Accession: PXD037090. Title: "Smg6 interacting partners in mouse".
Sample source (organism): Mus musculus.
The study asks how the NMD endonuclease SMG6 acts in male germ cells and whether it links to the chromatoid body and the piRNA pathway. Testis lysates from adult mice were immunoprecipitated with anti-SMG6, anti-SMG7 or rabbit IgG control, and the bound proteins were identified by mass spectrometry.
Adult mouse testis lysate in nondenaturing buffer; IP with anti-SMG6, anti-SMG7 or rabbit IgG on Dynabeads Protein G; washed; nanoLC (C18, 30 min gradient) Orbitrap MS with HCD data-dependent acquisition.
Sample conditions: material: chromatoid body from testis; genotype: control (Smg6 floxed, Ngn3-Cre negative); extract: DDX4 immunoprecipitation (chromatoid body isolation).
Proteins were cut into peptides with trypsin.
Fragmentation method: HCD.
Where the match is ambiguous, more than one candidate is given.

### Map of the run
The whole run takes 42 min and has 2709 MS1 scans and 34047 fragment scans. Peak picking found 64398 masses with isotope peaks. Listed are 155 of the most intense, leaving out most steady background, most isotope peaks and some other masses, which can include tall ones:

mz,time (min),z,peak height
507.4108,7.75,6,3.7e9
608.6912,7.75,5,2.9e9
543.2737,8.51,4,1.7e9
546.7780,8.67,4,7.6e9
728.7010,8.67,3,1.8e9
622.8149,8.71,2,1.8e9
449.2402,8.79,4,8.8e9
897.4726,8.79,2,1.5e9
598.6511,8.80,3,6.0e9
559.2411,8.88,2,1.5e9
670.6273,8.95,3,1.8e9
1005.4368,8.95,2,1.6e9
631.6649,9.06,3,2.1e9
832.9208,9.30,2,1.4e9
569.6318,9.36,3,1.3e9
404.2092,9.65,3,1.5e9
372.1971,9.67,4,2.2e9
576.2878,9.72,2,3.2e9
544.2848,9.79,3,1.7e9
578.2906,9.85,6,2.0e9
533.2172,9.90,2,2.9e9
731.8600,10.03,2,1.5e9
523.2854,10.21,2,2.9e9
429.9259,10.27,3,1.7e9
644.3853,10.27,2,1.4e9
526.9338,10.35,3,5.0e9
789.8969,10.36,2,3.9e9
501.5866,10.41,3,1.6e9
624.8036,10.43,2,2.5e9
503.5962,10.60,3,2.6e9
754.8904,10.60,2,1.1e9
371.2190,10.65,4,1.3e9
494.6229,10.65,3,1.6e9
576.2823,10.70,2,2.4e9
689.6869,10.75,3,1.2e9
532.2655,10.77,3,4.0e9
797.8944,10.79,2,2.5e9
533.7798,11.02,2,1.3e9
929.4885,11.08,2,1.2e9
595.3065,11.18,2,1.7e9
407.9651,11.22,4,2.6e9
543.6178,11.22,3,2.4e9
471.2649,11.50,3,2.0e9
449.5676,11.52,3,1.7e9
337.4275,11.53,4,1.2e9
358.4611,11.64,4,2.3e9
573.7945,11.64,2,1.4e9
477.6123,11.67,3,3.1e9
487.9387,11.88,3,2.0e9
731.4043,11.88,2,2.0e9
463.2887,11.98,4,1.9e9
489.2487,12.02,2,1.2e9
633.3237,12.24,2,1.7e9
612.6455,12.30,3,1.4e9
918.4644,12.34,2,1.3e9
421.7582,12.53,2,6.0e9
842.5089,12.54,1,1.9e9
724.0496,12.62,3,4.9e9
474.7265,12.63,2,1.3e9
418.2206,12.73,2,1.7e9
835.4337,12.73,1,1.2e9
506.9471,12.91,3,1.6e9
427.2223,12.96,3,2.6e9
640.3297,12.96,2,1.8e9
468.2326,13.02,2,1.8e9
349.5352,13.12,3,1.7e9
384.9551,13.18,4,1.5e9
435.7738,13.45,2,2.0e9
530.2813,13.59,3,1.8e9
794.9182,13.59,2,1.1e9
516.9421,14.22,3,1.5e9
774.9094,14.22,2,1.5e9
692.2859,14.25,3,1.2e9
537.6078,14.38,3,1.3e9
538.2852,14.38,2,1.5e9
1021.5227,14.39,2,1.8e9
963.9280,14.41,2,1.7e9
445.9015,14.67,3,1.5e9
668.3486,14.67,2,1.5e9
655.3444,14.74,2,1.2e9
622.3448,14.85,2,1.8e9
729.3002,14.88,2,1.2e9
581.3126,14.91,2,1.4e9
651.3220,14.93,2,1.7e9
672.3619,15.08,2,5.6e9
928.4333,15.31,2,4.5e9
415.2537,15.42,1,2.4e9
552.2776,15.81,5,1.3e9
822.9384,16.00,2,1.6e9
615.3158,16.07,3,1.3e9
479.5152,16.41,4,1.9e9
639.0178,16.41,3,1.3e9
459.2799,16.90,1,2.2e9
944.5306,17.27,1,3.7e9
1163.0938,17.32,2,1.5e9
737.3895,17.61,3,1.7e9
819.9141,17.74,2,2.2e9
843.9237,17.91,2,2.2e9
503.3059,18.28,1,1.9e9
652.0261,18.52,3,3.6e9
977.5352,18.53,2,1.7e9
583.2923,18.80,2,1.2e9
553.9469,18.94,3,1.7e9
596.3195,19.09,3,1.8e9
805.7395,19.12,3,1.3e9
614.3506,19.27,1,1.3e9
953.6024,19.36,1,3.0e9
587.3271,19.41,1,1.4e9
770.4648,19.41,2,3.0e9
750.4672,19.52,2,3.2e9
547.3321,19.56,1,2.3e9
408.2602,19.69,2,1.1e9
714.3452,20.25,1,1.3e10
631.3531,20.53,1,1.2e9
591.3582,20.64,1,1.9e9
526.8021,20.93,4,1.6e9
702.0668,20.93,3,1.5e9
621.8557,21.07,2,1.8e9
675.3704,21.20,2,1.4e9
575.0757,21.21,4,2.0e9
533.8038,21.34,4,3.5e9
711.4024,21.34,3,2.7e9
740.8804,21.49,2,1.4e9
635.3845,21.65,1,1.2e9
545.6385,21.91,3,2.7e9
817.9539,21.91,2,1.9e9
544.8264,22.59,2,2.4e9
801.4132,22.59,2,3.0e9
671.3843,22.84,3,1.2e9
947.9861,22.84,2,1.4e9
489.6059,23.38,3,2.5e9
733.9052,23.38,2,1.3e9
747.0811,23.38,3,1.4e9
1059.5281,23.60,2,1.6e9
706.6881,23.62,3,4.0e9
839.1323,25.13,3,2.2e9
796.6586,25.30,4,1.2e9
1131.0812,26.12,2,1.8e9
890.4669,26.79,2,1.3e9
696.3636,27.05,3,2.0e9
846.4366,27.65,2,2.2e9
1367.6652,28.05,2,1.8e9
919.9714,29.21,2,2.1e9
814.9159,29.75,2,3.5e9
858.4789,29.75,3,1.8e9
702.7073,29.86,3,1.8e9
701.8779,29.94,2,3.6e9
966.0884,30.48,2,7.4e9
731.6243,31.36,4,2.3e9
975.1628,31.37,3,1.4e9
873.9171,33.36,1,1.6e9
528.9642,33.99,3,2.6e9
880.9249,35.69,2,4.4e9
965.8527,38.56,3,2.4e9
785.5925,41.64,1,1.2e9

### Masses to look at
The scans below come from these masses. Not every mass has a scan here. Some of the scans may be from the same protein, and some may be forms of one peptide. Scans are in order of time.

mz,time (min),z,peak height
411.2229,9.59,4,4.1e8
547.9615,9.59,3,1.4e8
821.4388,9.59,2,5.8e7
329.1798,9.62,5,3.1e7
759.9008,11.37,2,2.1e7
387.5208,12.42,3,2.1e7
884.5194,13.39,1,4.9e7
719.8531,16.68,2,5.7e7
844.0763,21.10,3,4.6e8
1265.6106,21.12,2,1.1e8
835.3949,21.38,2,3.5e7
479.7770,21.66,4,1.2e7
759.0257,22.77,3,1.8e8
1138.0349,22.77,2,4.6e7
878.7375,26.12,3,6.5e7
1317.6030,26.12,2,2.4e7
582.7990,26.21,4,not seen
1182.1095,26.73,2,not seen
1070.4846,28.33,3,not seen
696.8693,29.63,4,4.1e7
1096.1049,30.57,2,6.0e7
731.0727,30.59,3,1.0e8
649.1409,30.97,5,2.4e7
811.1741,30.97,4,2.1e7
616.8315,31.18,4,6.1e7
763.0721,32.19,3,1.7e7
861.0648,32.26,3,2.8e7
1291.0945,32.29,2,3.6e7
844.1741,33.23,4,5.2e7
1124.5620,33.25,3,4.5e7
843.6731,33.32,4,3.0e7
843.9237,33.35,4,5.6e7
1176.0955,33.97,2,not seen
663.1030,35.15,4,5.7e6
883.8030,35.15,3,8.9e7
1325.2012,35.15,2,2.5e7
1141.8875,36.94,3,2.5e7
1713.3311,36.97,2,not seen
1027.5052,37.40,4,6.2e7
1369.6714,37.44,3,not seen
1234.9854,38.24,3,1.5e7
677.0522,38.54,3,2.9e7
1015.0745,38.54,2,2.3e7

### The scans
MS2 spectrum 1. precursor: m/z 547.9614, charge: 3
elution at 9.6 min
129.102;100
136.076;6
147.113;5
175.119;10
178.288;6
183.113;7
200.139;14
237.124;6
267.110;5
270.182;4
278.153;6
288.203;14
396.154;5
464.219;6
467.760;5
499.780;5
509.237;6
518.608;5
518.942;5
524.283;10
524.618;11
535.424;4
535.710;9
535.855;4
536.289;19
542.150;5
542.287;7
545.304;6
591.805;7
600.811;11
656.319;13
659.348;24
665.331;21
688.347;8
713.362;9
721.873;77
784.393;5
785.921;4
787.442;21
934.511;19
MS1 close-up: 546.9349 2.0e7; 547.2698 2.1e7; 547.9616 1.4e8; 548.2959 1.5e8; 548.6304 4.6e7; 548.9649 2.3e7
ID: AKLEEHFKNQELR (high, 99%)
From: Importin-5 (Ipo5, Q8BKC5)
Identified fragments:
y1+: 175.119
y2+: 288.203
y4+: 545.304
y5+: 659.348
y6+: 787.442
y7+: 934.511
y7++: 467.760
y8++: 536.289
y9++: 600.811
y10++: 665.331
y11++: 721.873
y12++: 785.921
y12+++: 524.283
b2+: 200.139
y9-H2O++: 591.805
y10-H2O++: 656.319
y11-NH3++: 713.362
b2-NH3+: 183.113
p-NH3+++: 542.287
internal EH: 267.110
internal EEH: 396.154
internal LEEH: 509.237
y12+++ 13C: 524.618

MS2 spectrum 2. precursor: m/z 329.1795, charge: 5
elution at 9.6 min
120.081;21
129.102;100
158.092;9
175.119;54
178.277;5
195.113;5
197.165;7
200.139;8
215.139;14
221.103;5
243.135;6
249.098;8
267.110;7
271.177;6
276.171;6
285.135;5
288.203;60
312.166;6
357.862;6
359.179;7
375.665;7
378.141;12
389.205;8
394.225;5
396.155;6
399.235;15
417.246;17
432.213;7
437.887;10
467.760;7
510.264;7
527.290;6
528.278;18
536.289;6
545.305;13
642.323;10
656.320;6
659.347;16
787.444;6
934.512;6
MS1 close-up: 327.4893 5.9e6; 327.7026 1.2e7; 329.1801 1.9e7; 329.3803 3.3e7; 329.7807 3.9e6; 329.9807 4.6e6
The same neutral mass as scan 1, in a different charge state and at about the same time. The peaks in common include that scan's y1+, y2+, y4+, y5+, y6+, y7+, y7++ and y8++.
ID: AKLEEHFKNQELR (high, 98%)
From: Importin-5 (Ipo5, Q8BKC5)
Identified fragments:
y1+: 175.119
y2+: 288.203
y3+: 417.246
y4+: 545.305
y5+: 659.347
y6+: 787.444
y6++: 394.225
y7+: 934.512
y7++: 467.760
y8++: 536.289
y8+++: 357.862
b2+: 200.139
y1-NH3+: 158.092
y2-NH3+: 271.177
y3-H2O+: 399.235
y4-H2O+: 527.290
y4-NH3+: 528.278
y5-NH3+: 642.323
internal LE-CO: 215.139
internal LE: 243.135
internal EH-H2O: 249.098
internal EH: 267.110
internal FK: 276.171
internal HF: 285.135
internal EEH-H2O: 378.141
internal EEH: 396.155
imm. F: 120.081

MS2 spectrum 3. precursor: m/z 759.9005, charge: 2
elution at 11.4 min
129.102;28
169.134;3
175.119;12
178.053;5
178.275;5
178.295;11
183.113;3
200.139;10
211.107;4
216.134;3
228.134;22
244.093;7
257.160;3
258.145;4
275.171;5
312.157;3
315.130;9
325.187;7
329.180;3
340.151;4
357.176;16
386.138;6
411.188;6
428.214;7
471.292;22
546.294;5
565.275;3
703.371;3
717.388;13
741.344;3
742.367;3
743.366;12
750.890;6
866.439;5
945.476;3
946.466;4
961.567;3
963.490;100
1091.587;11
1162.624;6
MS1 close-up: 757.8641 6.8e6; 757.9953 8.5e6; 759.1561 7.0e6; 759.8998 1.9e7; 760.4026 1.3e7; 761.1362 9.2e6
ID: LNEAKPSTIATSMR (high, 99%)
From: Eukaryotic translation initiation factor 6 (Eif6, O55135)
Identified fragments:
y1+: 175.119
y5+: 565.275
y8+: 866.439
y9+: 963.490
y10+: 1091.587
y10++: 546.294
y11+: 1162.624
b2+: 228.134
b3+: 357.176
b4+: 428.214
y9-H2O+: 945.476
y9-NH3+: 946.466
b2-NH3+: 211.107
b3-NH3+: 340.151
b4-NH3+: 411.188
a2+: 200.139
a3+: 329.180
p-H2O++: 750.890
internal NE: 244.093
internal NEA: 315.130

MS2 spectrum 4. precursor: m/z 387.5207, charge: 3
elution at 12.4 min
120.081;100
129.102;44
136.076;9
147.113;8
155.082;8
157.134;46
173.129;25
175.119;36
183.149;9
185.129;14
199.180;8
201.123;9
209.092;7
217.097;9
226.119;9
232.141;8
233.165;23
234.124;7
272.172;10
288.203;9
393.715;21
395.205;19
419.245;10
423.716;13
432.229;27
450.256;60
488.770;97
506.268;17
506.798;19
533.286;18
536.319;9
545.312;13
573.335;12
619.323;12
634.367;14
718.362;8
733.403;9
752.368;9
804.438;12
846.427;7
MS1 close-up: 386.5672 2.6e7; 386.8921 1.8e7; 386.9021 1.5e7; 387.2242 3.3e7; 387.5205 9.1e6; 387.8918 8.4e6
ID: FNFDNKYGR (high, 99%)
From: Protein strawberry notch homolog 1 (Sbno1, Q689Z5)
Identified fragments:
y1+: 175.119
y2+: 232.141
y3+: 395.205
y6+: 752.368
y4-NH3+: 506.268
a2+: 234.124
imm. F: 120.081
imm. Y: 136.076

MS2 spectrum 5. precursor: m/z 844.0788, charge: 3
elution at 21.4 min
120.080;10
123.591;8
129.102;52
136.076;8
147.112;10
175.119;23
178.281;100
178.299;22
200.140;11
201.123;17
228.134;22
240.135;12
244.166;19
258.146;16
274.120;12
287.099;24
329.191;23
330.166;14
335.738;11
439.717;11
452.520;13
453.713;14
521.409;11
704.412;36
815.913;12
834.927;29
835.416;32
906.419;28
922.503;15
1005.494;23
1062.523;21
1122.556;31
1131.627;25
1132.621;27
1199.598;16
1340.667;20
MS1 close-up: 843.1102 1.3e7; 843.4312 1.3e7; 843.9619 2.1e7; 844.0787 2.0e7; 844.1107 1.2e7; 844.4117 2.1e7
ID: VRYAAC[Carbamidomethyl]NAVGQMATDFAPGFQKK (fairly high, 90%)
From: Importin-5 (Ipo5, Q8BKC5)
Identified fragments:
y1+: 147.112
y6+: 704.412
y8+: 922.503
y12+: 1340.667
b8+: 906.419
b8++: 453.713
b9+: 1005.494
b10+: 1062.523
y1-H2O+: 129.102
b2-NH3++: 120.080
internal AVG: 228.134
imm. Y: 136.076

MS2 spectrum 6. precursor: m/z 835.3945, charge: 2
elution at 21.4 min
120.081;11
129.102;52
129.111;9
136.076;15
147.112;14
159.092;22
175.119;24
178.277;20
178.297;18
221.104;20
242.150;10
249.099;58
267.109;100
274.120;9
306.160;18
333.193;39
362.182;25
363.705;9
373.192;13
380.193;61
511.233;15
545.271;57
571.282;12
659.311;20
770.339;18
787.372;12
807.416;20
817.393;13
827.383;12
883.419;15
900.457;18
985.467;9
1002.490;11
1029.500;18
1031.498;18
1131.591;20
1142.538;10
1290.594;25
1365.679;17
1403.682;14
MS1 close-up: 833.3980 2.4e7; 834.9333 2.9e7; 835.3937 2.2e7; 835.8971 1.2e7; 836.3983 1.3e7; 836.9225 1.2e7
ID: EHIMQMLQNPDWK (high, 99%)
From: Importin-5 (Ipo5, Q8BKC5)
Identified fragments:
y1+: 147.112
y2+: 333.193
y4+: 545.271
y5+: 659.311
y6+: 787.372
y7+: 900.457
y8+: 1031.498
y10+: 1290.594
y11+: 1403.682
b2+: 267.109
b3+: 380.193
b4+: 511.233
b6+: 770.339
b7+: 883.419
y1-H2O+: 129.102
y9-NH3+: 1142.538
y9-H2O++: 571.282
b2-H2O+: 249.099
b3-H2O+: 362.182
internal LQ: 242.150
internal IMQ: 373.192
imm. W: 159.092

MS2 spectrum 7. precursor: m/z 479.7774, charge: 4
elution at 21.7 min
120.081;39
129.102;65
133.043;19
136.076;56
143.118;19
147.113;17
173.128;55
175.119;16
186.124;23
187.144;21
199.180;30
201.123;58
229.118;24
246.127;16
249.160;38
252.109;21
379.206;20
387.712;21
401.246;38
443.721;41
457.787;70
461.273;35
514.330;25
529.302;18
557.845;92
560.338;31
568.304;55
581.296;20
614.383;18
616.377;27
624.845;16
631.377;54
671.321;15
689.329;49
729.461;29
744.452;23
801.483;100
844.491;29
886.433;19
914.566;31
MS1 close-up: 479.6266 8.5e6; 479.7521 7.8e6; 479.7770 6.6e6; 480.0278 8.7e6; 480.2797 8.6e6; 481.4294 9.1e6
ID: GKTIEC[Carbamidomethyl]ISLIGLAVGKEK (high, 99%)
From: Importin-5 (Ipo5, Q8BKC5)
Identified fragments:
y1+: 147.113
y4+: 461.273
y5+: 560.338
y6+: 631.377
y8+: 801.483
y8++: 401.246
y9+: 914.566
y9++: 457.787
y10++: 514.330
y11++: 557.845
y12++: 614.383
b2+: 186.124
b5+: 529.302
b6+: 689.329
y1-H2O+: 129.102
b6-H2O+: 671.321
internal IS-CO: 173.128
internal IS: 201.123
imm. C(cam): 133.043

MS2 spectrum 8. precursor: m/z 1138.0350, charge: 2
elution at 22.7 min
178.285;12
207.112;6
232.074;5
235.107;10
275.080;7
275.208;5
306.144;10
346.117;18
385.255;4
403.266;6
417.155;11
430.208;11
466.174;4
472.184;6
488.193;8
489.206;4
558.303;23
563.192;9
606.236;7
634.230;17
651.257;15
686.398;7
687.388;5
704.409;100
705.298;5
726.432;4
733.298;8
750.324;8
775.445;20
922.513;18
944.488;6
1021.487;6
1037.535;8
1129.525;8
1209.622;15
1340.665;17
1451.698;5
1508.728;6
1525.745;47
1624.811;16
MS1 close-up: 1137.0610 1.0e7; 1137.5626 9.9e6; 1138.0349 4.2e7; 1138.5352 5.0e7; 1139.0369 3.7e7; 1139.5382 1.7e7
Against scan 5, the neutral mass is about 255.16 Da lighter. Recurring here: that scan's y6+, y8+ and y12+. Shifted by that mass: that scan's b8+ to 651.257 (b6+ here), b9+ to 750.324 (b7+ here).
ID: YAAC[Carbamidomethyl]NAVGQMATDFAPGFQKK (high, 99%)
From: Importin-5 (Ipo5, Q8BKC5)
Identified fragments:
y2+: 275.208
y3+: 403.266
y6+: 704.409
y7+: 775.445
y8+: 922.513
y9+: 1037.535
y11+: 1209.622
y12+: 1340.665
y14+: 1525.745
y15+: 1624.811
b2+: 235.107
b3+: 306.144
b4+: 466.174
b6+: 651.257
b7+: 750.324
y3-H2O+: 385.255
y6-NH3+: 687.388
y13-NH3+: 1451.698
y14-NH3+: 1508.728
b5-NH3+: 563.192
b6-NH3+: 634.230
b7-NH3+: 733.298
a2+: 207.112
p-NH3++: 1129.525
internal AC[Carbamidomethyl]: 232.074
internal C[Carbamidomethyl]N: 275.080
internal AC[Carbamidomethyl]N: 346.117
internal AAC[Carbamidomethyl]N: 417.155
internal PGFQ: 430.208
internal PGFQK: 558.303

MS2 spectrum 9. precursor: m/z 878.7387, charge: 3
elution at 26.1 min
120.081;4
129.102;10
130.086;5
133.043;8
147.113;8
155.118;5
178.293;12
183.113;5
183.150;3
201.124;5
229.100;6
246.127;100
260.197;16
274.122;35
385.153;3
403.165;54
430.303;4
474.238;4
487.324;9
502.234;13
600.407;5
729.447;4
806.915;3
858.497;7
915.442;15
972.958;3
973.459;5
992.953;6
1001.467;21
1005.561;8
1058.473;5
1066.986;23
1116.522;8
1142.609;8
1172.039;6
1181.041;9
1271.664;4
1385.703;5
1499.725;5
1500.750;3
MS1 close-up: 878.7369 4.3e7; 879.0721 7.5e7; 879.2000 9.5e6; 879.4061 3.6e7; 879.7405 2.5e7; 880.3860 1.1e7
ID: C[Carbamidomethyl]IEVMGDGC[Carbamidomethyl]LNNEHFEELGGILK (high, 99%)
From: Importin-5 (Ipo5, Q8BKC5)
Identified fragments:
y1+: 147.113
y2+: 260.197
y4+: 430.303
y5+: 487.324
y6+: 600.407
y7+: 729.447
y8+: 858.497
y9+: 1005.561
y10+: 1142.609
y11+: 1271.664
y12+: 1385.703
y13+: 1499.725
y14++: 806.915
y16++: 915.442
y17++: 972.958
y18++: 1001.467
y19++: 1066.986
y20++: 1116.522
y21++: 1181.041
b2+: 274.122
b3+: 403.165
b4+: 502.234
y1-H2O+: 129.102
y1-NH3+: 130.086
y18-NH3++: 992.953
y19-NH3++: 1058.473
y21-H2O++: 1172.039
b3-H2O+: 385.153
a1+: 133.043
a2+: 246.127
a4+: 474.238
imm. F: 120.081
y17++ 13C: 973.459

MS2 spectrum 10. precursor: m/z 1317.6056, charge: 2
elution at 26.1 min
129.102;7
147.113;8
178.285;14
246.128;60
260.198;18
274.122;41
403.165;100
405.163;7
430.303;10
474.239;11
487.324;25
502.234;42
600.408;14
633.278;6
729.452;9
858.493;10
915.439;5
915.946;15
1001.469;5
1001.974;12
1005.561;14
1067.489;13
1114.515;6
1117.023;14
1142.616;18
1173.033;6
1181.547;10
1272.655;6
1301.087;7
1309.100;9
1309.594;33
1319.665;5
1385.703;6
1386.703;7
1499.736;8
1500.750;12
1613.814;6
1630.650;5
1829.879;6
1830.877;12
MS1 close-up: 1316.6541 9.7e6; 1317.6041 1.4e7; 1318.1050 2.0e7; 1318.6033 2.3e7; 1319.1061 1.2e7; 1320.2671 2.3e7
The same neutral mass as scan 9, at another charge and at about the same time. Shared peaks include that scan's y7+, y8+, y9+, y10+, y12+, y13+, y16++ and y18++.
ID: C[Carbamidomethyl]IEVMGDGC[Carbamidomethyl]LNNEHFEELGGILK (high, 99%)
From: Importin-5 (Ipo5, Q8BKC5)
Identified fragments:
y1+: 147.113
y2+: 260.198
y4+: 430.303
y5+: 487.324
y6+: 600.408
y7+: 729.452
y8+: 858.493
y9+: 1005.561
y10+: 1142.616
y12+: 1385.703
y13+: 1499.736
y16+: 1829.879
y16++: 915.439
y18++: 1001.469
b2+: 274.122
b3+: 403.165
b4+: 502.234
b5+: 633.278
y1-H2O+: 129.102
a2+: 246.128
a4+: 474.239
p-NH3++: 1309.100
y12+ 13C: 1386.703
y13+ 13C: 1500.750
y16+ 13C: 1830.877

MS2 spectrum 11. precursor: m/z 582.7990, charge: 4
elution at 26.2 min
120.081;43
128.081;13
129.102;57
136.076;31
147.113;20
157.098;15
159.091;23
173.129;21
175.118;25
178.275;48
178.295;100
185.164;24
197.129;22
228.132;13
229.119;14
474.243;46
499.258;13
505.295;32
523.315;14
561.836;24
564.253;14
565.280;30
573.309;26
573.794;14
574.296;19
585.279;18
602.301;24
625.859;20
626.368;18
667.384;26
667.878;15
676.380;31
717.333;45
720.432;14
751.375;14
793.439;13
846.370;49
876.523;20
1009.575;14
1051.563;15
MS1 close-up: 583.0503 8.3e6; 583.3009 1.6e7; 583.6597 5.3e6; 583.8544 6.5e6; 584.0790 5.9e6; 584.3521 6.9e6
ID: FHEKVIAALLQTMEDQGNQR (fairly high, 90%)
From: Importin-5 (Ipo5, Q8BKC5)
Identified fragments:
y1+: 175.118
y4+: 474.243
y5+: 602.301
y6+: 717.333
y7+: 846.370
b9+: 1009.575
b9++: 505.295
b10++: 561.836
b11++: 625.859
b12++: 676.380
y5-NH3+: 585.279
b12-H2O++: 667.384
b12-NH3++: 667.878
imm. F: 120.081

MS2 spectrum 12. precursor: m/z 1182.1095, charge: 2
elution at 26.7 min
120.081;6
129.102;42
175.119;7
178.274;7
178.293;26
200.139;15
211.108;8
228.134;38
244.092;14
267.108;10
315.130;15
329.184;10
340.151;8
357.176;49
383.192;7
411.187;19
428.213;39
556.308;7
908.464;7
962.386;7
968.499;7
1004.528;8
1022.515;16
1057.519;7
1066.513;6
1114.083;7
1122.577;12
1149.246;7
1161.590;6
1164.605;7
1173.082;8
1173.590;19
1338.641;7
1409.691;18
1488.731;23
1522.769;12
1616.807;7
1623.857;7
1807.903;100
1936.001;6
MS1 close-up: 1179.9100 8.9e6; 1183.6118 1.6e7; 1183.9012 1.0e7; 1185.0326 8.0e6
Relative to scan 3, the neutral mass is about 844.42 Da heavier. The peaks in common include scan 3's b2+, b3+ and b4+. Shifted by that mass, divided by the ion's charge: scan 3's y5+ to 1409.691 (y13+ here), y9+ to 1807.903 (y17+ here), y10+ to 1936.001 (y18+ here), y10++ to 968.499 (y18++ here).
ID: LNEAKPSTIATSMRDSLIDSLT (high, 99%)
From: Eukaryotic translation initiation factor 6 (Eif6, O55135)
Identified fragments:
y12+: 1338.641
y13+: 1409.691
y14+: 1522.769
y17+: 1807.903
y18+: 1936.001
y18++: 968.499
b2+: 228.134
b3+: 357.176
b4+: 428.213
b5+: 556.308
b17++: 908.464
b19++: 1022.515
b21++: 1122.577
b2-NH3+: 211.108
b3-NH3+: 340.151
b4-NH3+: 411.187
b20-NH3++: 1057.519
a2+: 200.139
a3+: 329.184
p-NH3++: 1173.590
internal NE: 244.092
internal NEA: 315.130

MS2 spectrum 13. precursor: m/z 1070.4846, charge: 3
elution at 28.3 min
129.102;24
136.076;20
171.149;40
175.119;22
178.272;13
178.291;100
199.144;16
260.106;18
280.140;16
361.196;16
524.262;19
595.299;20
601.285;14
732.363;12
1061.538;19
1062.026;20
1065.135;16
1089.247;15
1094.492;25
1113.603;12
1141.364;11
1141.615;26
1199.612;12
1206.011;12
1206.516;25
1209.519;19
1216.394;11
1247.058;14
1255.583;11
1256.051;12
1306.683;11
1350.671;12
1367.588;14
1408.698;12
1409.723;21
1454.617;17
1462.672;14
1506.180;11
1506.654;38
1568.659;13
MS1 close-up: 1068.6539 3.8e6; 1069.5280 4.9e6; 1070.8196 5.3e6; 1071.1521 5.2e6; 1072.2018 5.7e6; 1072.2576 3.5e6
ID: VVSDDALVHWLDQYNSSADTC[Carbamidomethyl]THAYWR (high, 99%)
From: Protein strawberry notch homolog 1 (Sbno1, Q689Z5)
Identified fragments:
y1+: 175.119
y2+: 361.196
y3+: 524.262
y4+: 595.299
y5+: 732.363
y8+: 1094.492
y9+: 1209.519
y11+: 1367.588
y12+: 1454.617
y13+: 1568.659
y19++: 1206.011
y25++: 1506.180
b2+: 199.144
b12+: 1350.671
y20-NH3++: 1247.058
a2+: 171.149
imm. Y: 136.076
y19++ 13C: 1206.516

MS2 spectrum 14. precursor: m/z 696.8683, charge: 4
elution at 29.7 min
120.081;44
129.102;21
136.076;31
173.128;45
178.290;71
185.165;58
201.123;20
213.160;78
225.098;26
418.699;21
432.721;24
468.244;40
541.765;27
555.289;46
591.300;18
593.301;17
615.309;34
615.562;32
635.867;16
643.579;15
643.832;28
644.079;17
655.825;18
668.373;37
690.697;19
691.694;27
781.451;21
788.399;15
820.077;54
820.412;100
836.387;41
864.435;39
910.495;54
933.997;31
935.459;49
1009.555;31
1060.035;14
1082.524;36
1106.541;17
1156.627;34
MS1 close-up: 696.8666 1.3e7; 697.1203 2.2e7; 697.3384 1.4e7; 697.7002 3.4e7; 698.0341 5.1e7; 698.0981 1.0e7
ID: LVLPMIKEHIMQMLQNPDWKYR selected as M+1 (low, 55%)
From: Importin-5 (Ipo5, Q8BKC5), if the peptide is right
Identified fragments:
y6+: 864.435
y6++: 432.721
y8+: 1106.541
y19+++: 820.077
y19++++: 615.309
y20++++: 643.579
b2+: 213.160
a2+: 185.165
imm. Y: 136.076
y19++++ 13C: 615.562
y20++++ 13C: 643.832
y20++++ 13C2: 644.079
y19+++ 13C: 820.412

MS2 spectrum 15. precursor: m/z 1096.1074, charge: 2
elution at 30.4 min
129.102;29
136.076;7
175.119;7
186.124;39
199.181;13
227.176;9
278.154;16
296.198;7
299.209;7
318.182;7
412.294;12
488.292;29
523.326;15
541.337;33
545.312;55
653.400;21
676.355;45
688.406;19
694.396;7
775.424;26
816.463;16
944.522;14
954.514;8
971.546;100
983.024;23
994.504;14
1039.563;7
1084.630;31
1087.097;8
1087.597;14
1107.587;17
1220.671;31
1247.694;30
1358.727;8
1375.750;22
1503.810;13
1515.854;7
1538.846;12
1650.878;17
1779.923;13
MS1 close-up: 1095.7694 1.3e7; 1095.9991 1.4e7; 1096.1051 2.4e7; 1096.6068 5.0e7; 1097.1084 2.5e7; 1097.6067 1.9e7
ID: ILGKEFQQYLPVVMGPLMK (high, 99%)
From: Importin-5 (Ipo5, Q8BKC5)
Identified fragments:
y2+: 278.154
y4+: 488.292
y5+: 545.312
y6+: 676.355
y7+: 775.424
y9+: 971.546
y10+: 1084.630
y11+: 1247.694
y12+: 1375.750
y13+: 1503.810
y14+: 1650.878
y15+: 1779.923
y16++: 954.514
y17++: 983.024
y18++: 1039.563
b2+: 227.176
b4+: 412.294
b5+: 541.337
b6+: 688.406
b7+: 816.463
b8+: 944.522
b9+: 1107.587
b10+: 1220.671
b13+: 1515.854
y1-H2O+: 129.102
y12-NH3+: 1358.727
b5-H2O+: 523.326
a2+: 199.181
p-H2O++: 1087.097
p-NH3++: 1087.597
internal GK: 186.124
internal PVV: 296.198
internal LGK: 299.209
imm. Y: 136.076

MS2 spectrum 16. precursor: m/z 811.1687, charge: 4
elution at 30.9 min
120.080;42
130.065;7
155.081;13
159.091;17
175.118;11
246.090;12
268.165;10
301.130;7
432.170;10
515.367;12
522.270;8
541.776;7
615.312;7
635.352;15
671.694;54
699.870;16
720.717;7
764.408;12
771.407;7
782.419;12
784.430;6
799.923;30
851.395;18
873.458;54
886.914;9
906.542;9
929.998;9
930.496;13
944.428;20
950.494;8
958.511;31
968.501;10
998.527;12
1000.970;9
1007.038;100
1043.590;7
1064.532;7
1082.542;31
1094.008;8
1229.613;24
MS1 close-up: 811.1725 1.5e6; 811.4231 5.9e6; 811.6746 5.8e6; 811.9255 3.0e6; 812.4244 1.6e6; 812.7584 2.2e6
ID: EAALHIFWNFPGIFGNQQQHYLDVIKR (high, 99%)
From: Importin-5 (Ipo5, Q8BKC5)
Identified fragments:
y1+: 175.118
y4+: 515.367
y7+: 906.542
y12++: 771.407
y13++: 799.923
y14++: 873.458
y15++: 929.998
y16++: 958.511
y17++: 1007.038
y17+++: 671.694
y18+++: 720.717
b5+: 522.270
b6+: 635.352
b7+: 782.419
b8+: 968.501
b9+: 1082.542
b9++: 541.776
b10+: 1229.613
b10++: 615.312
y17-NH3++: 998.527
b7-H2O+: 764.408
b8-H2O+: 950.494
b9-H2O+: 1064.532
internal PG: 155.081
internal PGI: 268.165
internal WN: 301.130
imm. F: 120.080
imm. W: 159.091
y15++ 13C: 930.496

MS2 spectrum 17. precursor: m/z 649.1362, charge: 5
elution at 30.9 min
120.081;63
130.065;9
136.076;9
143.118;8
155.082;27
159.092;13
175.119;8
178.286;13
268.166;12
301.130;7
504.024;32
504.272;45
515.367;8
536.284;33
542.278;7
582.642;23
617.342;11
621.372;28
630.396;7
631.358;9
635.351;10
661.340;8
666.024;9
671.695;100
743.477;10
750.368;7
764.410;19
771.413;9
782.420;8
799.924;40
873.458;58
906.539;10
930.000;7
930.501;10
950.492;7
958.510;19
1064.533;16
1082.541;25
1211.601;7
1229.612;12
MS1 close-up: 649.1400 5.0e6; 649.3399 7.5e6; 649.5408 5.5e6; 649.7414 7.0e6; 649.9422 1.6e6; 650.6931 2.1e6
Same neutral mass as scan 16, at another charge and at about the same time. Recurring here: that scan's y4+, y7+, y12++, y13++, y14++, y15++, y16++ and y17+++.
ID: EAALHIFWNFPGIFGNQQQHYLDVIKR (fairly high, 90%)
From: Importin-5 (Ipo5, Q8BKC5)
Identified fragments:
y1+: 175.119
y4+: 515.367
y5+: 630.396
y6+: 743.477
y7+: 906.539
y12++: 771.413
y13++: 799.924
y14++: 873.458
y14+++: 582.642
y15++: 930.000
y16++: 958.510
y17+++: 671.695
b6+: 635.351
b7+: 782.420
b9+: 1082.541
b10+: 1229.612
b6-H2O+: 617.342
b7-H2O+: 764.410
b8-H2O+: 950.492
b9-H2O+: 1064.533
b10-H2O+: 1211.601
internal PG: 155.082
internal PGI: 268.166
internal WN: 301.130
imm. F: 120.081
imm. Y: 136.076
imm. W: 159.092
y15++ 13C: 930.501

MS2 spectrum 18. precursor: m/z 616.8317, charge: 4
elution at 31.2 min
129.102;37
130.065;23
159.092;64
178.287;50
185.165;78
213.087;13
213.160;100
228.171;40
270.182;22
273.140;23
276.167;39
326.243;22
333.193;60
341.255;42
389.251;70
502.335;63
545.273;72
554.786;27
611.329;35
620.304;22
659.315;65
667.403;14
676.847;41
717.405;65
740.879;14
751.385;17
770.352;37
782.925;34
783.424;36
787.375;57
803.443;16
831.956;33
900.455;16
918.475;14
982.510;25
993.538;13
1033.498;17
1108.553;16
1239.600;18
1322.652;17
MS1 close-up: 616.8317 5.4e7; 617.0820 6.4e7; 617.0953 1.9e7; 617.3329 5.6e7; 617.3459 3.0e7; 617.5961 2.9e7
Compared with scan 6, the neutral mass is about 794.52 Da heavier. Recurring here: scan 6's y2+, y4+, y5+, y6+ and y7+.
ID: LVLPMIKEHIMQMLQNPDWK (fairly high, 90%)
From: Importin-5 (Ipo5, Q8BKC5)
Identified fragments:
y2+: 333.193
y4+: 545.273
y4++: 273.140
y5+: 659.315
y6+: 787.375
y7+: 900.455
y18+++: 751.385
b2+: 213.160
b3+: 326.243
b12++: 717.405
b13++: 782.925
y1-H2O+: 129.102
y6-NH3+: 770.352
a2+: 185.165
internal PD: 213.087
imm. W: 159.092
b13++ 13C: 783.424

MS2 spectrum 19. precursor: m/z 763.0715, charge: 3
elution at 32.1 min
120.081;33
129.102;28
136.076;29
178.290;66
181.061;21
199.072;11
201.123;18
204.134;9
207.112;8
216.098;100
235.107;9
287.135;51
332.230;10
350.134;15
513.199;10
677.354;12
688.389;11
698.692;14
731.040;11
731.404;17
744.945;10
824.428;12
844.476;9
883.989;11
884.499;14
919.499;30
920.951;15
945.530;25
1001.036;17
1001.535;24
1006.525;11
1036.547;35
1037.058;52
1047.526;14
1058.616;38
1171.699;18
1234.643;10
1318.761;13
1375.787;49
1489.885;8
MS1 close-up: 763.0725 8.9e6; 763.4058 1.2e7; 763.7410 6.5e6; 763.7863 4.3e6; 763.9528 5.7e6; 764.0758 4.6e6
ID: SQAYADYIGFILTLNEGVKGK (high, 99%)
From: Serine/threonine-protein phosphatase 2A activator (Ptpa, P58389)
Identified fragments:
y2+: 204.134
y3+: 332.230
y7+: 731.404
y8+: 844.476
y9+: 945.530
y10+: 1058.616
y11+: 1171.699
y12+: 1318.761
y13+: 1375.787
y13++: 688.389
y14++: 744.945
y16++: 883.989
y17++: 919.499
y18++: 1001.036
y19++: 1036.547
b2+: 216.098
b3+: 287.135
y1-H2O+: 129.102
b2-NH3+: 199.072
internal AY-CO: 207.112
internal AY: 235.107
internal YAD: 350.134
internal YADY: 513.199
imm. F: 120.081
imm. Y: 136.076
y18++ 13C: 1001.535
y19++ 13C: 1037.058

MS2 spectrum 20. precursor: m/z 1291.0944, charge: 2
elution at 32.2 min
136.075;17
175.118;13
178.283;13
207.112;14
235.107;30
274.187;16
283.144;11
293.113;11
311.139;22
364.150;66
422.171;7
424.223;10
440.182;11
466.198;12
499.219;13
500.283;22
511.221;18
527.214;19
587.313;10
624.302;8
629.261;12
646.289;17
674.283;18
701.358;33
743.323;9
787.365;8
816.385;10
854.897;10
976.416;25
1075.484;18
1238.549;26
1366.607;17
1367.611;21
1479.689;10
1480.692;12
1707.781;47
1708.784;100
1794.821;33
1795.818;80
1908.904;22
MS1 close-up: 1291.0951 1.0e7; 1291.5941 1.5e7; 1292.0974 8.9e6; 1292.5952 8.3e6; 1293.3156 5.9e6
ID: YAEYFISPMLQYVC[Carbamidomethyl]DNSPEVR (high, 99%)
From: Importin-5 (Ipo5, Q8BKC5)
Identified fragments:
y1+: 175.118
y2+: 274.187
y4+: 500.283
y5+: 587.313
y6+: 701.358
y7+: 816.385
y8+: 976.416
y9+: 1075.484
y10+: 1238.549
y11+: 1366.607
y12+: 1479.689
y14+: 1707.781
y15+: 1794.821
b2+: 235.107
b3+: 364.150
b4+: 527.214
b5+: 674.283
b6+: 787.365
a2+: 207.112
a4+: 499.219
a5+: 646.289
internal YF-CO: 283.144
internal EY: 293.113
internal YF: 311.139
internal EYF-H2O: 422.171
internal YFI: 424.223
internal EYF: 440.182
internal AEYF: 511.221
imm. Y: 136.075
y11+ 13C: 1367.611
y12+ 13C: 1480.692

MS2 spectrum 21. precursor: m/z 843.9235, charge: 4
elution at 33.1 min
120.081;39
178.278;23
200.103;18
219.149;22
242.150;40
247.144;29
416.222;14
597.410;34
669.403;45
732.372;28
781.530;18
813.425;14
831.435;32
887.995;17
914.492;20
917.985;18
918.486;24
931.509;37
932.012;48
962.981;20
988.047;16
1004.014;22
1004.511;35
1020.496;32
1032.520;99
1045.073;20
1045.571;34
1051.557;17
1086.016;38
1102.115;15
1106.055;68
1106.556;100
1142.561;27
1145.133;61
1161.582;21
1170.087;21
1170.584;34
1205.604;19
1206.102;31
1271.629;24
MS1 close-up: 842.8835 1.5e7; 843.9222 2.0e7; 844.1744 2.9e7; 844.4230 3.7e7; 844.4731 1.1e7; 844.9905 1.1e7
ID: QAAAYGLGVMAQFGGDNYRPFC[Carbamidomethyl]TDALPLLVR selected as M+1 (fairly high, 90%)
From: Importin-5 (Ipo5, Q8BKC5)
Identified fragments:
y5+: 597.410
y7+: 781.530
y15++: 917.985
y17++: 1004.014
y18++: 1032.520
y19++: 1106.055
y20++: 1170.087
y21++: 1205.604
b2+: 200.103
b8+: 732.372
b9+: 831.435
b12+: 1161.582
b9-H2O+: 813.425
imm. F: 120.081
y15++ 13C: 918.486
y17++ 13C: 1004.511
y19++ 13C: 1106.556
y20++ 13C: 1170.584
y21++ 13C: 1206.102

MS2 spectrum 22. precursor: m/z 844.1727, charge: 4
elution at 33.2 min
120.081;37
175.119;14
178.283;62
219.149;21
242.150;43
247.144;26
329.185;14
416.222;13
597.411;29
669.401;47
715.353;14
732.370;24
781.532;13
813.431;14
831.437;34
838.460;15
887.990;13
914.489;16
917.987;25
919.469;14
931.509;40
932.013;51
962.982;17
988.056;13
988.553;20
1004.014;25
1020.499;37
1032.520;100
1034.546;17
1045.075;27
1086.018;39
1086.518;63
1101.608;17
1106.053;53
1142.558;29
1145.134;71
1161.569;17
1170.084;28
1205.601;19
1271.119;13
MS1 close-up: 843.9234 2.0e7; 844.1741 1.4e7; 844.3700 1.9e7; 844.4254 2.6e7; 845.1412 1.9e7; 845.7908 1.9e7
ID: QAAAYGLGVMAQFGGDNYRPFC[Carbamidomethyl]TDALPLLVR selected as M+2 (fairly high, 90%)
From: Importin-5 (Ipo5, Q8BKC5)
Identified fragments:
y1+: 175.119
y5+: 597.411
y7+: 781.532
y15++: 917.987
y17++: 1004.014
y18++: 1032.520
y19++: 1106.053
y20++: 1170.084
y21++: 1205.601
y22++: 1271.119
b8+: 732.370
b9+: 831.437
b12+: 1161.569
b9-H2O+: 813.431
imm. F: 120.081

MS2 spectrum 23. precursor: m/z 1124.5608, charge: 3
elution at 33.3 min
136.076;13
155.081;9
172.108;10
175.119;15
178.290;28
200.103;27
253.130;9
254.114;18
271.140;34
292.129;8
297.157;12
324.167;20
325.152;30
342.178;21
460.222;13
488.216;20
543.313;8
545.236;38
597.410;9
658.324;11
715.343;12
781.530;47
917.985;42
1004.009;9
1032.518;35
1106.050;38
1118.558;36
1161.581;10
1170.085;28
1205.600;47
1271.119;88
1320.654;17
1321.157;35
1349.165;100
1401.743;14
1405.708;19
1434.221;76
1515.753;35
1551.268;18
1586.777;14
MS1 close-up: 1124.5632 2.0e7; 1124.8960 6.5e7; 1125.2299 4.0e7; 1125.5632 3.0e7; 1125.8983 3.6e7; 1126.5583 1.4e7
ID: QAAAYGLGVMAQFGGDNYRPFC[Carbamidomethyl]TDALPLLVR (high, 99%)
From: Importin-5 (Ipo5, Q8BKC5)
Identified fragments:
y1+: 175.119
y5+: 597.410
y7+: 781.530
y12+: 1401.743
y15++: 917.985
y17++: 1004.009
y18++: 1032.518
y19++: 1106.050
y20++: 1170.085
y21++: 1205.600
y22++: 1271.119
y23++: 1320.654
y24++: 1349.165
y25++: 1405.708
y26++: 1434.221
y27++: 1515.753
y28++: 1551.268
y29++: 1586.777
b2+: 200.103
b3+: 271.140
b4+: 342.178
b12+: 1161.581
b3-H2O+: 253.130
b3-NH3+: 254.114
b4-H2O+: 324.167
b4-NH3+: 325.152
b5-NH3+: 488.216
b6-NH3+: 545.236
b7-NH3+: 658.324
b8-NH3+: 715.343
a2+: 172.108
p-H2O+++: 1118.558
internal AYG: 292.129
imm. Y: 136.076
y23++ 13C: 1321.157

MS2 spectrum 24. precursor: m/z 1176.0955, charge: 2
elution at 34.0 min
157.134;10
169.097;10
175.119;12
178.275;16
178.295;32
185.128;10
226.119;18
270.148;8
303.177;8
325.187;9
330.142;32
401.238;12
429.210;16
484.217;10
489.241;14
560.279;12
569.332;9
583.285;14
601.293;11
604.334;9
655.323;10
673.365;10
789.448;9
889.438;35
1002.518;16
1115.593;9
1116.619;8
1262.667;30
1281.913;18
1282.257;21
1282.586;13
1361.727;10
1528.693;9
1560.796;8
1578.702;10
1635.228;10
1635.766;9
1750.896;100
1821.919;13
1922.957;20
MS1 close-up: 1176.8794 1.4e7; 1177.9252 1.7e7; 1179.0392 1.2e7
ID: SNQVTAPEYVFLISELAGEQR (high, 99%)
From: Protein strawberry notch homolog 1 (Sbno1, Q689Z5)
Identified fragments:
y1+: 175.119
y2+: 303.177
y4+: 489.241
y5+: 560.279
y6+: 673.365
y8+: 889.438
y9+: 1002.518
y10+: 1115.593
y11+: 1262.667
y12+: 1361.727
y15+: 1750.896
y16+: 1821.919
y17+: 1922.957
b3+: 330.142
b4+: 429.210
b6+: 601.293
b6-H2O+: 583.285
internal LA-CO: 157.134
internal AP: 169.097
internal LA: 185.128

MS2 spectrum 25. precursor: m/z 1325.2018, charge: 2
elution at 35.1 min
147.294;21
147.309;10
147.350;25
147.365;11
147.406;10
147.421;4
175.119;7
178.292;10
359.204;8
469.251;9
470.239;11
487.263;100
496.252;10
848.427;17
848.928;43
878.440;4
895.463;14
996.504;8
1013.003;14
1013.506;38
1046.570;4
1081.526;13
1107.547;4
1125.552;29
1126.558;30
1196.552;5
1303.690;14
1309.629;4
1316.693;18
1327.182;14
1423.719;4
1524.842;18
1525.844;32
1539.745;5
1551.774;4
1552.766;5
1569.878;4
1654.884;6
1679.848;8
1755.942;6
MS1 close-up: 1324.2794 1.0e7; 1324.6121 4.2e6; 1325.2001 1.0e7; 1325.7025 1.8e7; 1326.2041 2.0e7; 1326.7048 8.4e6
ID: LVALLDTLDRWIDETPPVDQPSR (fairly high, 90%)
From: Serine/threonine-protein phosphatase 2A activator (Ptpa, P58389)
Identified fragments:
y1+: 175.119
y3+: 359.204
y4+: 487.263
y8+: 895.463
y9+: 996.504
y10+: 1125.552
y13+: 1539.745
y14++: 848.427
y17++: 1013.003
b13+: 1524.842
y4-H2O+: 469.251
y4-NH3+: 470.239
y8-NH3+: 878.440
y10-H2O+: 1107.547
p-NH3++: 1316.693
y10+ 13C: 1126.558
b13+ 13C: 1525.844

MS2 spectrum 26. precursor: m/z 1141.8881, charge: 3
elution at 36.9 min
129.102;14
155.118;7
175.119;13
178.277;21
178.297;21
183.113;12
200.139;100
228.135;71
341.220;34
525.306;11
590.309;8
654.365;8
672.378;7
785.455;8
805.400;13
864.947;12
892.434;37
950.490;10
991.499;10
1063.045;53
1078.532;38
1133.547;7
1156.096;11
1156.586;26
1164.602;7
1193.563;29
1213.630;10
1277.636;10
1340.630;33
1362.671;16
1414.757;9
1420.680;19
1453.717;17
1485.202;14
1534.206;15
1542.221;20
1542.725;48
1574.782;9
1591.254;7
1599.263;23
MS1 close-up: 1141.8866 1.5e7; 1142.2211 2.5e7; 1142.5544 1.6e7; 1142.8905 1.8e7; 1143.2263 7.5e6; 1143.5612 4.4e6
ID: NLIDEDGNNQWPEGLKFLFDSVSSQNMGLR (fairly high, 90%)
From: Importin-5 (Ipo5, Q8BKC5)
Identified fragments:
y1+: 175.119
y5+: 590.309
y7+: 805.400
y8+: 892.434
y9+: 991.499
y10+: 1078.532
y11+: 1193.563
y12+: 1340.630
y13+: 1453.717
y15++: 864.947
y19++: 1063.045
y20++: 1156.096
y24++: 1362.671
y27++: 1542.221
b2+: 228.135
b3+: 341.220
a2+: 200.139
internal PEGLK: 525.306
internal PEGLKF: 672.378
y27++ 13C: 1542.725

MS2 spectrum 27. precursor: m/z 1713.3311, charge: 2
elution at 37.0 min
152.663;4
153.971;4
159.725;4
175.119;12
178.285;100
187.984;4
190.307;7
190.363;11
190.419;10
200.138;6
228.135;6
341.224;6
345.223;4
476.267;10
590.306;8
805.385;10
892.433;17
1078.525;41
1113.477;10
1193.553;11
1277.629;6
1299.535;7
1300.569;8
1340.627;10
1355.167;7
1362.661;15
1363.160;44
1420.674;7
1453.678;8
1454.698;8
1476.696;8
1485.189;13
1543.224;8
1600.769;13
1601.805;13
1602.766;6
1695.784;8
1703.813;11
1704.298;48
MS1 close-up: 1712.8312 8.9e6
ID: NLIDEDGNNQWPEGLKFLFDSVSSQNMGLR selected as M+2 (fairly high, 85%)
From: Importin-5 (Ipo5, Q8BKC5)
Identified fragments:
y1+: 175.119
y3+: 345.223
y4+: 476.267
y5+: 590.306
y7+: 805.385
y8+: 892.433
y10+: 1078.525
y11+: 1193.553
y12+: 1340.627
y14+: 1600.769
y24++: 1362.661
b2+: 228.135
b3+: 341.224
b10+: 1113.477
b11+: 1299.535
b15+: 1695.784
a2+: 200.138
p-NH3++: 1703.813
y24++ 13C: 1363.160

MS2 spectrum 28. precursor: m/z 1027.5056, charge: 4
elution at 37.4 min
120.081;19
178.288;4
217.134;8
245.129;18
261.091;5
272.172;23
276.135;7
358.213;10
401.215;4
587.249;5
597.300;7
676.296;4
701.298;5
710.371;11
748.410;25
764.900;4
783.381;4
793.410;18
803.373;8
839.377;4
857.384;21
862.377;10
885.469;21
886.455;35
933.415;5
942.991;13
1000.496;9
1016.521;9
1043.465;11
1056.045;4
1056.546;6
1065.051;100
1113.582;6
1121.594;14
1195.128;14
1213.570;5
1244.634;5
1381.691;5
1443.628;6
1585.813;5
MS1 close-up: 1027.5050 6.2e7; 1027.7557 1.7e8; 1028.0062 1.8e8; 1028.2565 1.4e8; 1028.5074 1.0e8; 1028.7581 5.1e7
ID: MEPAGSQGVWGLDDFQFLPFIWGSSQLIDHPHLEPR (high, 99%)
From: Serine/threonine-protein phosphatase 2A activator (Ptpa, P58389)
Identified fragments:
y2+: 272.172
y3+: 401.215
y6+: 748.410
y7+: 885.469
y8+: 1000.496
y9+: 1113.582
y13++: 764.900
y14+: 1585.813
y14++: 793.410
y15++: 886.455
y16++: 942.991
y17++: 1016.521
y18++: 1065.051
y18+++: 710.371
y19++: 1121.594
y20++: 1195.128
b2+: 261.091
b7+: 701.298
b9+: 857.384
b10+: 1043.465
b12+: 1213.570
b14+: 1443.628
y18-H2O++: 1056.045
y18-NH3++: 1056.546
y23-NH3++: 1381.691
b9-H2O+: 839.377
internal PF-CO: 217.134
internal PF: 245.129
internal FQ: 276.135
internal FLP: 358.213
imm. F: 120.081

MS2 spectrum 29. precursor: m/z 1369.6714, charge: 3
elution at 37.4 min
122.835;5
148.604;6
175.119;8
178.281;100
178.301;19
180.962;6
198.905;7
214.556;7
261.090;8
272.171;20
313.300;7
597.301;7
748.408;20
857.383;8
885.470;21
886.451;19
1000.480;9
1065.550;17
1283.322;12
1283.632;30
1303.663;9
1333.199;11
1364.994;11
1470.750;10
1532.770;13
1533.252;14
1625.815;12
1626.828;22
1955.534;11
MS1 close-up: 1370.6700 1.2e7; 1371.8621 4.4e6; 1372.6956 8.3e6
Same neutral mass as scan 28, at another charge and at about the same time. Recurring here: that scan's b2+, b9+, y2+, y6+, y7+ and y15++.
ID: MEPAGSQGVWGLDDFQFLPFIWGSSQLIDHPHLEPR (fairly high, 90%)
From: Serine/threonine-protein phosphatase 2A activator (Ptpa, P58389)
Identified fragments:
y1+: 175.119
y2+: 272.171
y6+: 748.408
y7+: 885.470
y15++: 886.451
y26++: 1532.770
y27++: 1625.815
b2+: 261.090
b9+: 857.383

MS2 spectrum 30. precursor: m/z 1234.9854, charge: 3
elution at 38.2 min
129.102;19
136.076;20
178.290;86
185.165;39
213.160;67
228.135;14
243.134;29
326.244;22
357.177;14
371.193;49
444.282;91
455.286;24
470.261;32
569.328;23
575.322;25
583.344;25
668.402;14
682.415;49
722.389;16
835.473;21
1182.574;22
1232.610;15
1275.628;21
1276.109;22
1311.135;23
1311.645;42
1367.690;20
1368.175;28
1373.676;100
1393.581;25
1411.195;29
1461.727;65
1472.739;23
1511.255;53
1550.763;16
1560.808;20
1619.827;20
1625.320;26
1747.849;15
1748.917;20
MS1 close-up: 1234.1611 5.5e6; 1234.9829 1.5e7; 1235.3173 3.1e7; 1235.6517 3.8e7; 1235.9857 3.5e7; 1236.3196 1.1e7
ID: LVLEQVVTSIASVADTAEEKFVPYYDLFMPSLK (fairly high, 90%)
From: Importin-5 (Ipo5, Q8BKC5)
Identified fragments:
y4+: 444.282
y5+: 575.322
y6+: 722.389
y7+: 835.473
y11+: 1373.676
y12+: 1472.739
y13+: 1619.827
y20++: 1182.574
y22++: 1275.628
y23++: 1311.135
y24++: 1367.690
y25++: 1411.195
y26++: 1461.727
y27++: 1511.255
y28++: 1560.808
b2+: 213.160
b3+: 326.244
b4+: 455.286
b5+: 583.344
b6+: 682.415
y1-H2O+: 129.102
a2+: 185.165
internal QV: 228.135
internal LE: 243.134
internal EQV: 357.177
internal LEQ: 371.193
internal VLEQ: 470.261
imm. Y: 136.076
y23++ 13C: 1311.645

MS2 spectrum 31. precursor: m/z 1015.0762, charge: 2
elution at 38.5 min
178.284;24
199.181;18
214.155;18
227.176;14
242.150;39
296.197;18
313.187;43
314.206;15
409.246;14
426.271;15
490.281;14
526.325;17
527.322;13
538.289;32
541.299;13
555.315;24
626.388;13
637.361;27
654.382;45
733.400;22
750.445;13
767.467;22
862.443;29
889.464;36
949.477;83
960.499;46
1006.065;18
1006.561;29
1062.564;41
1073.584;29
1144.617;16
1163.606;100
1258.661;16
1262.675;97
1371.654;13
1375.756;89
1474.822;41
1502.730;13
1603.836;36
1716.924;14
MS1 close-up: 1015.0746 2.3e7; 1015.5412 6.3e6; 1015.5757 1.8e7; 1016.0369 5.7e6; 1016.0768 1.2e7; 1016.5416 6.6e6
ID: QLALEVIVTLSETAAAMLR (high, 99%)
From: Importin-5 (Ipo5, Q8BKC5)
Identified fragments:
y4+: 490.281
y7+: 733.400
y8+: 862.443
y9+: 949.477
y10+: 1062.564
y11+: 1163.606
y12+: 1262.675
y13+: 1375.756
y14+: 1474.822
b2+: 242.150
b3+: 313.187
b4+: 426.271
b5+: 555.315
b6+: 654.382
b7+: 767.467
b4-NH3+: 409.246
b5-NH3+: 538.289
b6-NH3+: 637.361
b7-NH3+: 750.445
a2+: 214.155
a5+: 527.322
a6+: 626.388
p-H2O++: 1006.065
p-NH3++: 1006.561
Likely also present: LISLTDENALAGNEELTVK/2 at m/z 1015.54, with b2+ 227.176, b3+ 314.206, y8+ 889.464, y9+ 960.499, y10+ 1073.584, y11+ 1144.617, y12+ 1258.661, y14+ 1502.730

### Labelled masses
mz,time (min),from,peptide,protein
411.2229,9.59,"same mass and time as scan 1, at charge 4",AKLEEHFKNQELR,Ipo5
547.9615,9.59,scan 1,AKLEEHFKNQELR,Ipo5
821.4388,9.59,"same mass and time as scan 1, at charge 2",AKLEEHFKNQELR,Ipo5
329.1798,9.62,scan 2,AKLEEHFKNQELR,Ipo5
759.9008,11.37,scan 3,LNEAKPSTIATSMR,Eif6
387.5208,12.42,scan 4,FNFDNKYGR,Sbno1
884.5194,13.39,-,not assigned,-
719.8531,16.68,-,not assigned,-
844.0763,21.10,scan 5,VRYAAC[Carbamidomethyl]NAVGQMATDFAPGFQKK,Ipo5
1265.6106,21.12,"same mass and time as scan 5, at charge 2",VRYAAC[Carbamidomethyl]NAVGQMATDFAPGFQKK,Ipo5
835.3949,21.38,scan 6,EHIMQMLQNPDWK,Ipo5
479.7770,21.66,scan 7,GKTIEC[Carbamidomethyl]ISLIGLAVGKEK,Ipo5
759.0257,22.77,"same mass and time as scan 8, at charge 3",YAAC[Carbamidomethyl]NAVGQMATDFAPGFQKK,Ipo5
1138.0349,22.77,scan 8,YAAC[Carbamidomethyl]NAVGQMATDFAPGFQKK,Ipo5
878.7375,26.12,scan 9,C[Carbamidomethyl]IEVMGDGC[Carbamidomethyl]LNNEHFEELGGILK,Ipo5
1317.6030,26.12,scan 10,C[Carbamidomethyl]IEVMGDGC[Carbamidomethyl]LNNEHFEELGGILK,Ipo5
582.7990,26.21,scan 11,FHEKVIAALLQTMEDQGNQR,Ipo5
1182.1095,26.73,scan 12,LNEAKPSTIATSMRDSLIDSLT,Eif6
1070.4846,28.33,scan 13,VVSDDALVHWLDQYNSSADTC[Carbamidomethyl]THAYWR,Sbno1
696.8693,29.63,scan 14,LVLPMIKEHIMQMLQNPDWKYR selected as M+1 (uncertain),"Ipo5, if the peptide is right"
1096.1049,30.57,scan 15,ILGKEFQQYLPVVMGPLMK,Ipo5
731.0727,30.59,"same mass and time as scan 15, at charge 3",ILGKEFQQYLPVVMGPLMK,Ipo5
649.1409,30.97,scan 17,EAALHIFWNFPGIFGNQQQHYLDVIKR,Ipo5
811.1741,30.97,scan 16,EAALHIFWNFPGIFGNQQQHYLDVIKR,Ipo5
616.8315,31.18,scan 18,LVLPMIKEHIMQMLQNPDWK,Ipo5
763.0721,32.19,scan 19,SQAYADYIGFILTLNEGVKGK,Ptpa
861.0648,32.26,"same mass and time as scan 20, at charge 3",YAEYFISPMLQYVC[Carbamidomethyl]DNSPEVR,Ipo5
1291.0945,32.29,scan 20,YAEYFISPMLQYVC[Carbamidomethyl]DNSPEVR,Ipo5
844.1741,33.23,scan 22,QAAAYGLGVMAQFGGDNYRPFC[Carbamidomethyl]TDALPLLVR selected as M+2,Ipo5
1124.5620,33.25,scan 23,QAAAYGLGVMAQFGGDNYRPFC[Carbamidomethyl]TDALPLLVR,Ipo5
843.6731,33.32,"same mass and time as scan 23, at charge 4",QAAAYGLGVMAQFGGDNYRPFC[Carbamidomethyl]TDALPLLVR,Ipo5
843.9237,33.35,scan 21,QAAAYGLGVMAQFGGDNYRPFC[Carbamidomethyl]TDALPLLVR selected as M+1,Ipo5
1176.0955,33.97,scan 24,SNQVTAPEYVFLISELAGEQR,Sbno1
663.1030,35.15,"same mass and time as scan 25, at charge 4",LVALLDTLDRWIDETPPVDQPSR,Ptpa
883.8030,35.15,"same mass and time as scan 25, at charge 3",LVALLDTLDRWIDETPPVDQPSR,Ptpa
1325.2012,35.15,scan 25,LVALLDTLDRWIDETPPVDQPSR,Ptpa
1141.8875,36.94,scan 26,NLIDEDGNNQWPEGLKFLFDSVSSQNMGLR,Ipo5
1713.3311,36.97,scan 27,NLIDEDGNNQWPEGLKFLFDSVSSQNMGLR selected as M+2,Ipo5
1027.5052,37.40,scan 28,MEPAGSQGVWGLDDFQFLPFIWGSSQLIDHPHLEPR,Ptpa
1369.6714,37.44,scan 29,MEPAGSQGVWGLDDFQFLPFIWGSSQLIDHPHLEPR,Ptpa
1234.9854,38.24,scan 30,LVLEQVVTSIASVADTAEEKFVPYYDLFMPSLK,Ipo5
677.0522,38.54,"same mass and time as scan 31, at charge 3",QLALEVIVTLSETAAAMLR,Ipo5
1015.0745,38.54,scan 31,QLALEVIVTLSETAAAMLR,Ipo5

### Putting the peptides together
- Scans 1, 2, 5, 6, 7, 8, 9, 10, 11, 15, 16, 17, 18, 20, 21, 22, 23, 26, 27, 30 and 31: 15 peptides of Importin-5 (Ipo5, Q8BKC5). These scans cover residues 119-175, 277-295, 354-373, 415-457, 507-539, 555-572, 614-632, 776-811 and 902-953 of its 1097 residues. Scan 14 may belong here too.
- Scans 3 and 12: 2 peptides of Eukaryotic translation initiation factor 6 (Eif6, O55135). These scans cover residues 224-245 of its 245 residues.
- Scans 4, 13 and 24: 3 peptides of Protein strawberry notch homolog 1 (Sbno1, Q689Z5). These scans cover residues 981-1001, 1032-1040 and 1254-1280 of its 1390 residues.
- Scans 19, 25, 28 and 29: 3 peptides of Serine/threonine-protein phosphatase 2A activator (Ptpa, P58389). These scans cover residues 42-62, 77-99 and 201-236 of its 323 residues.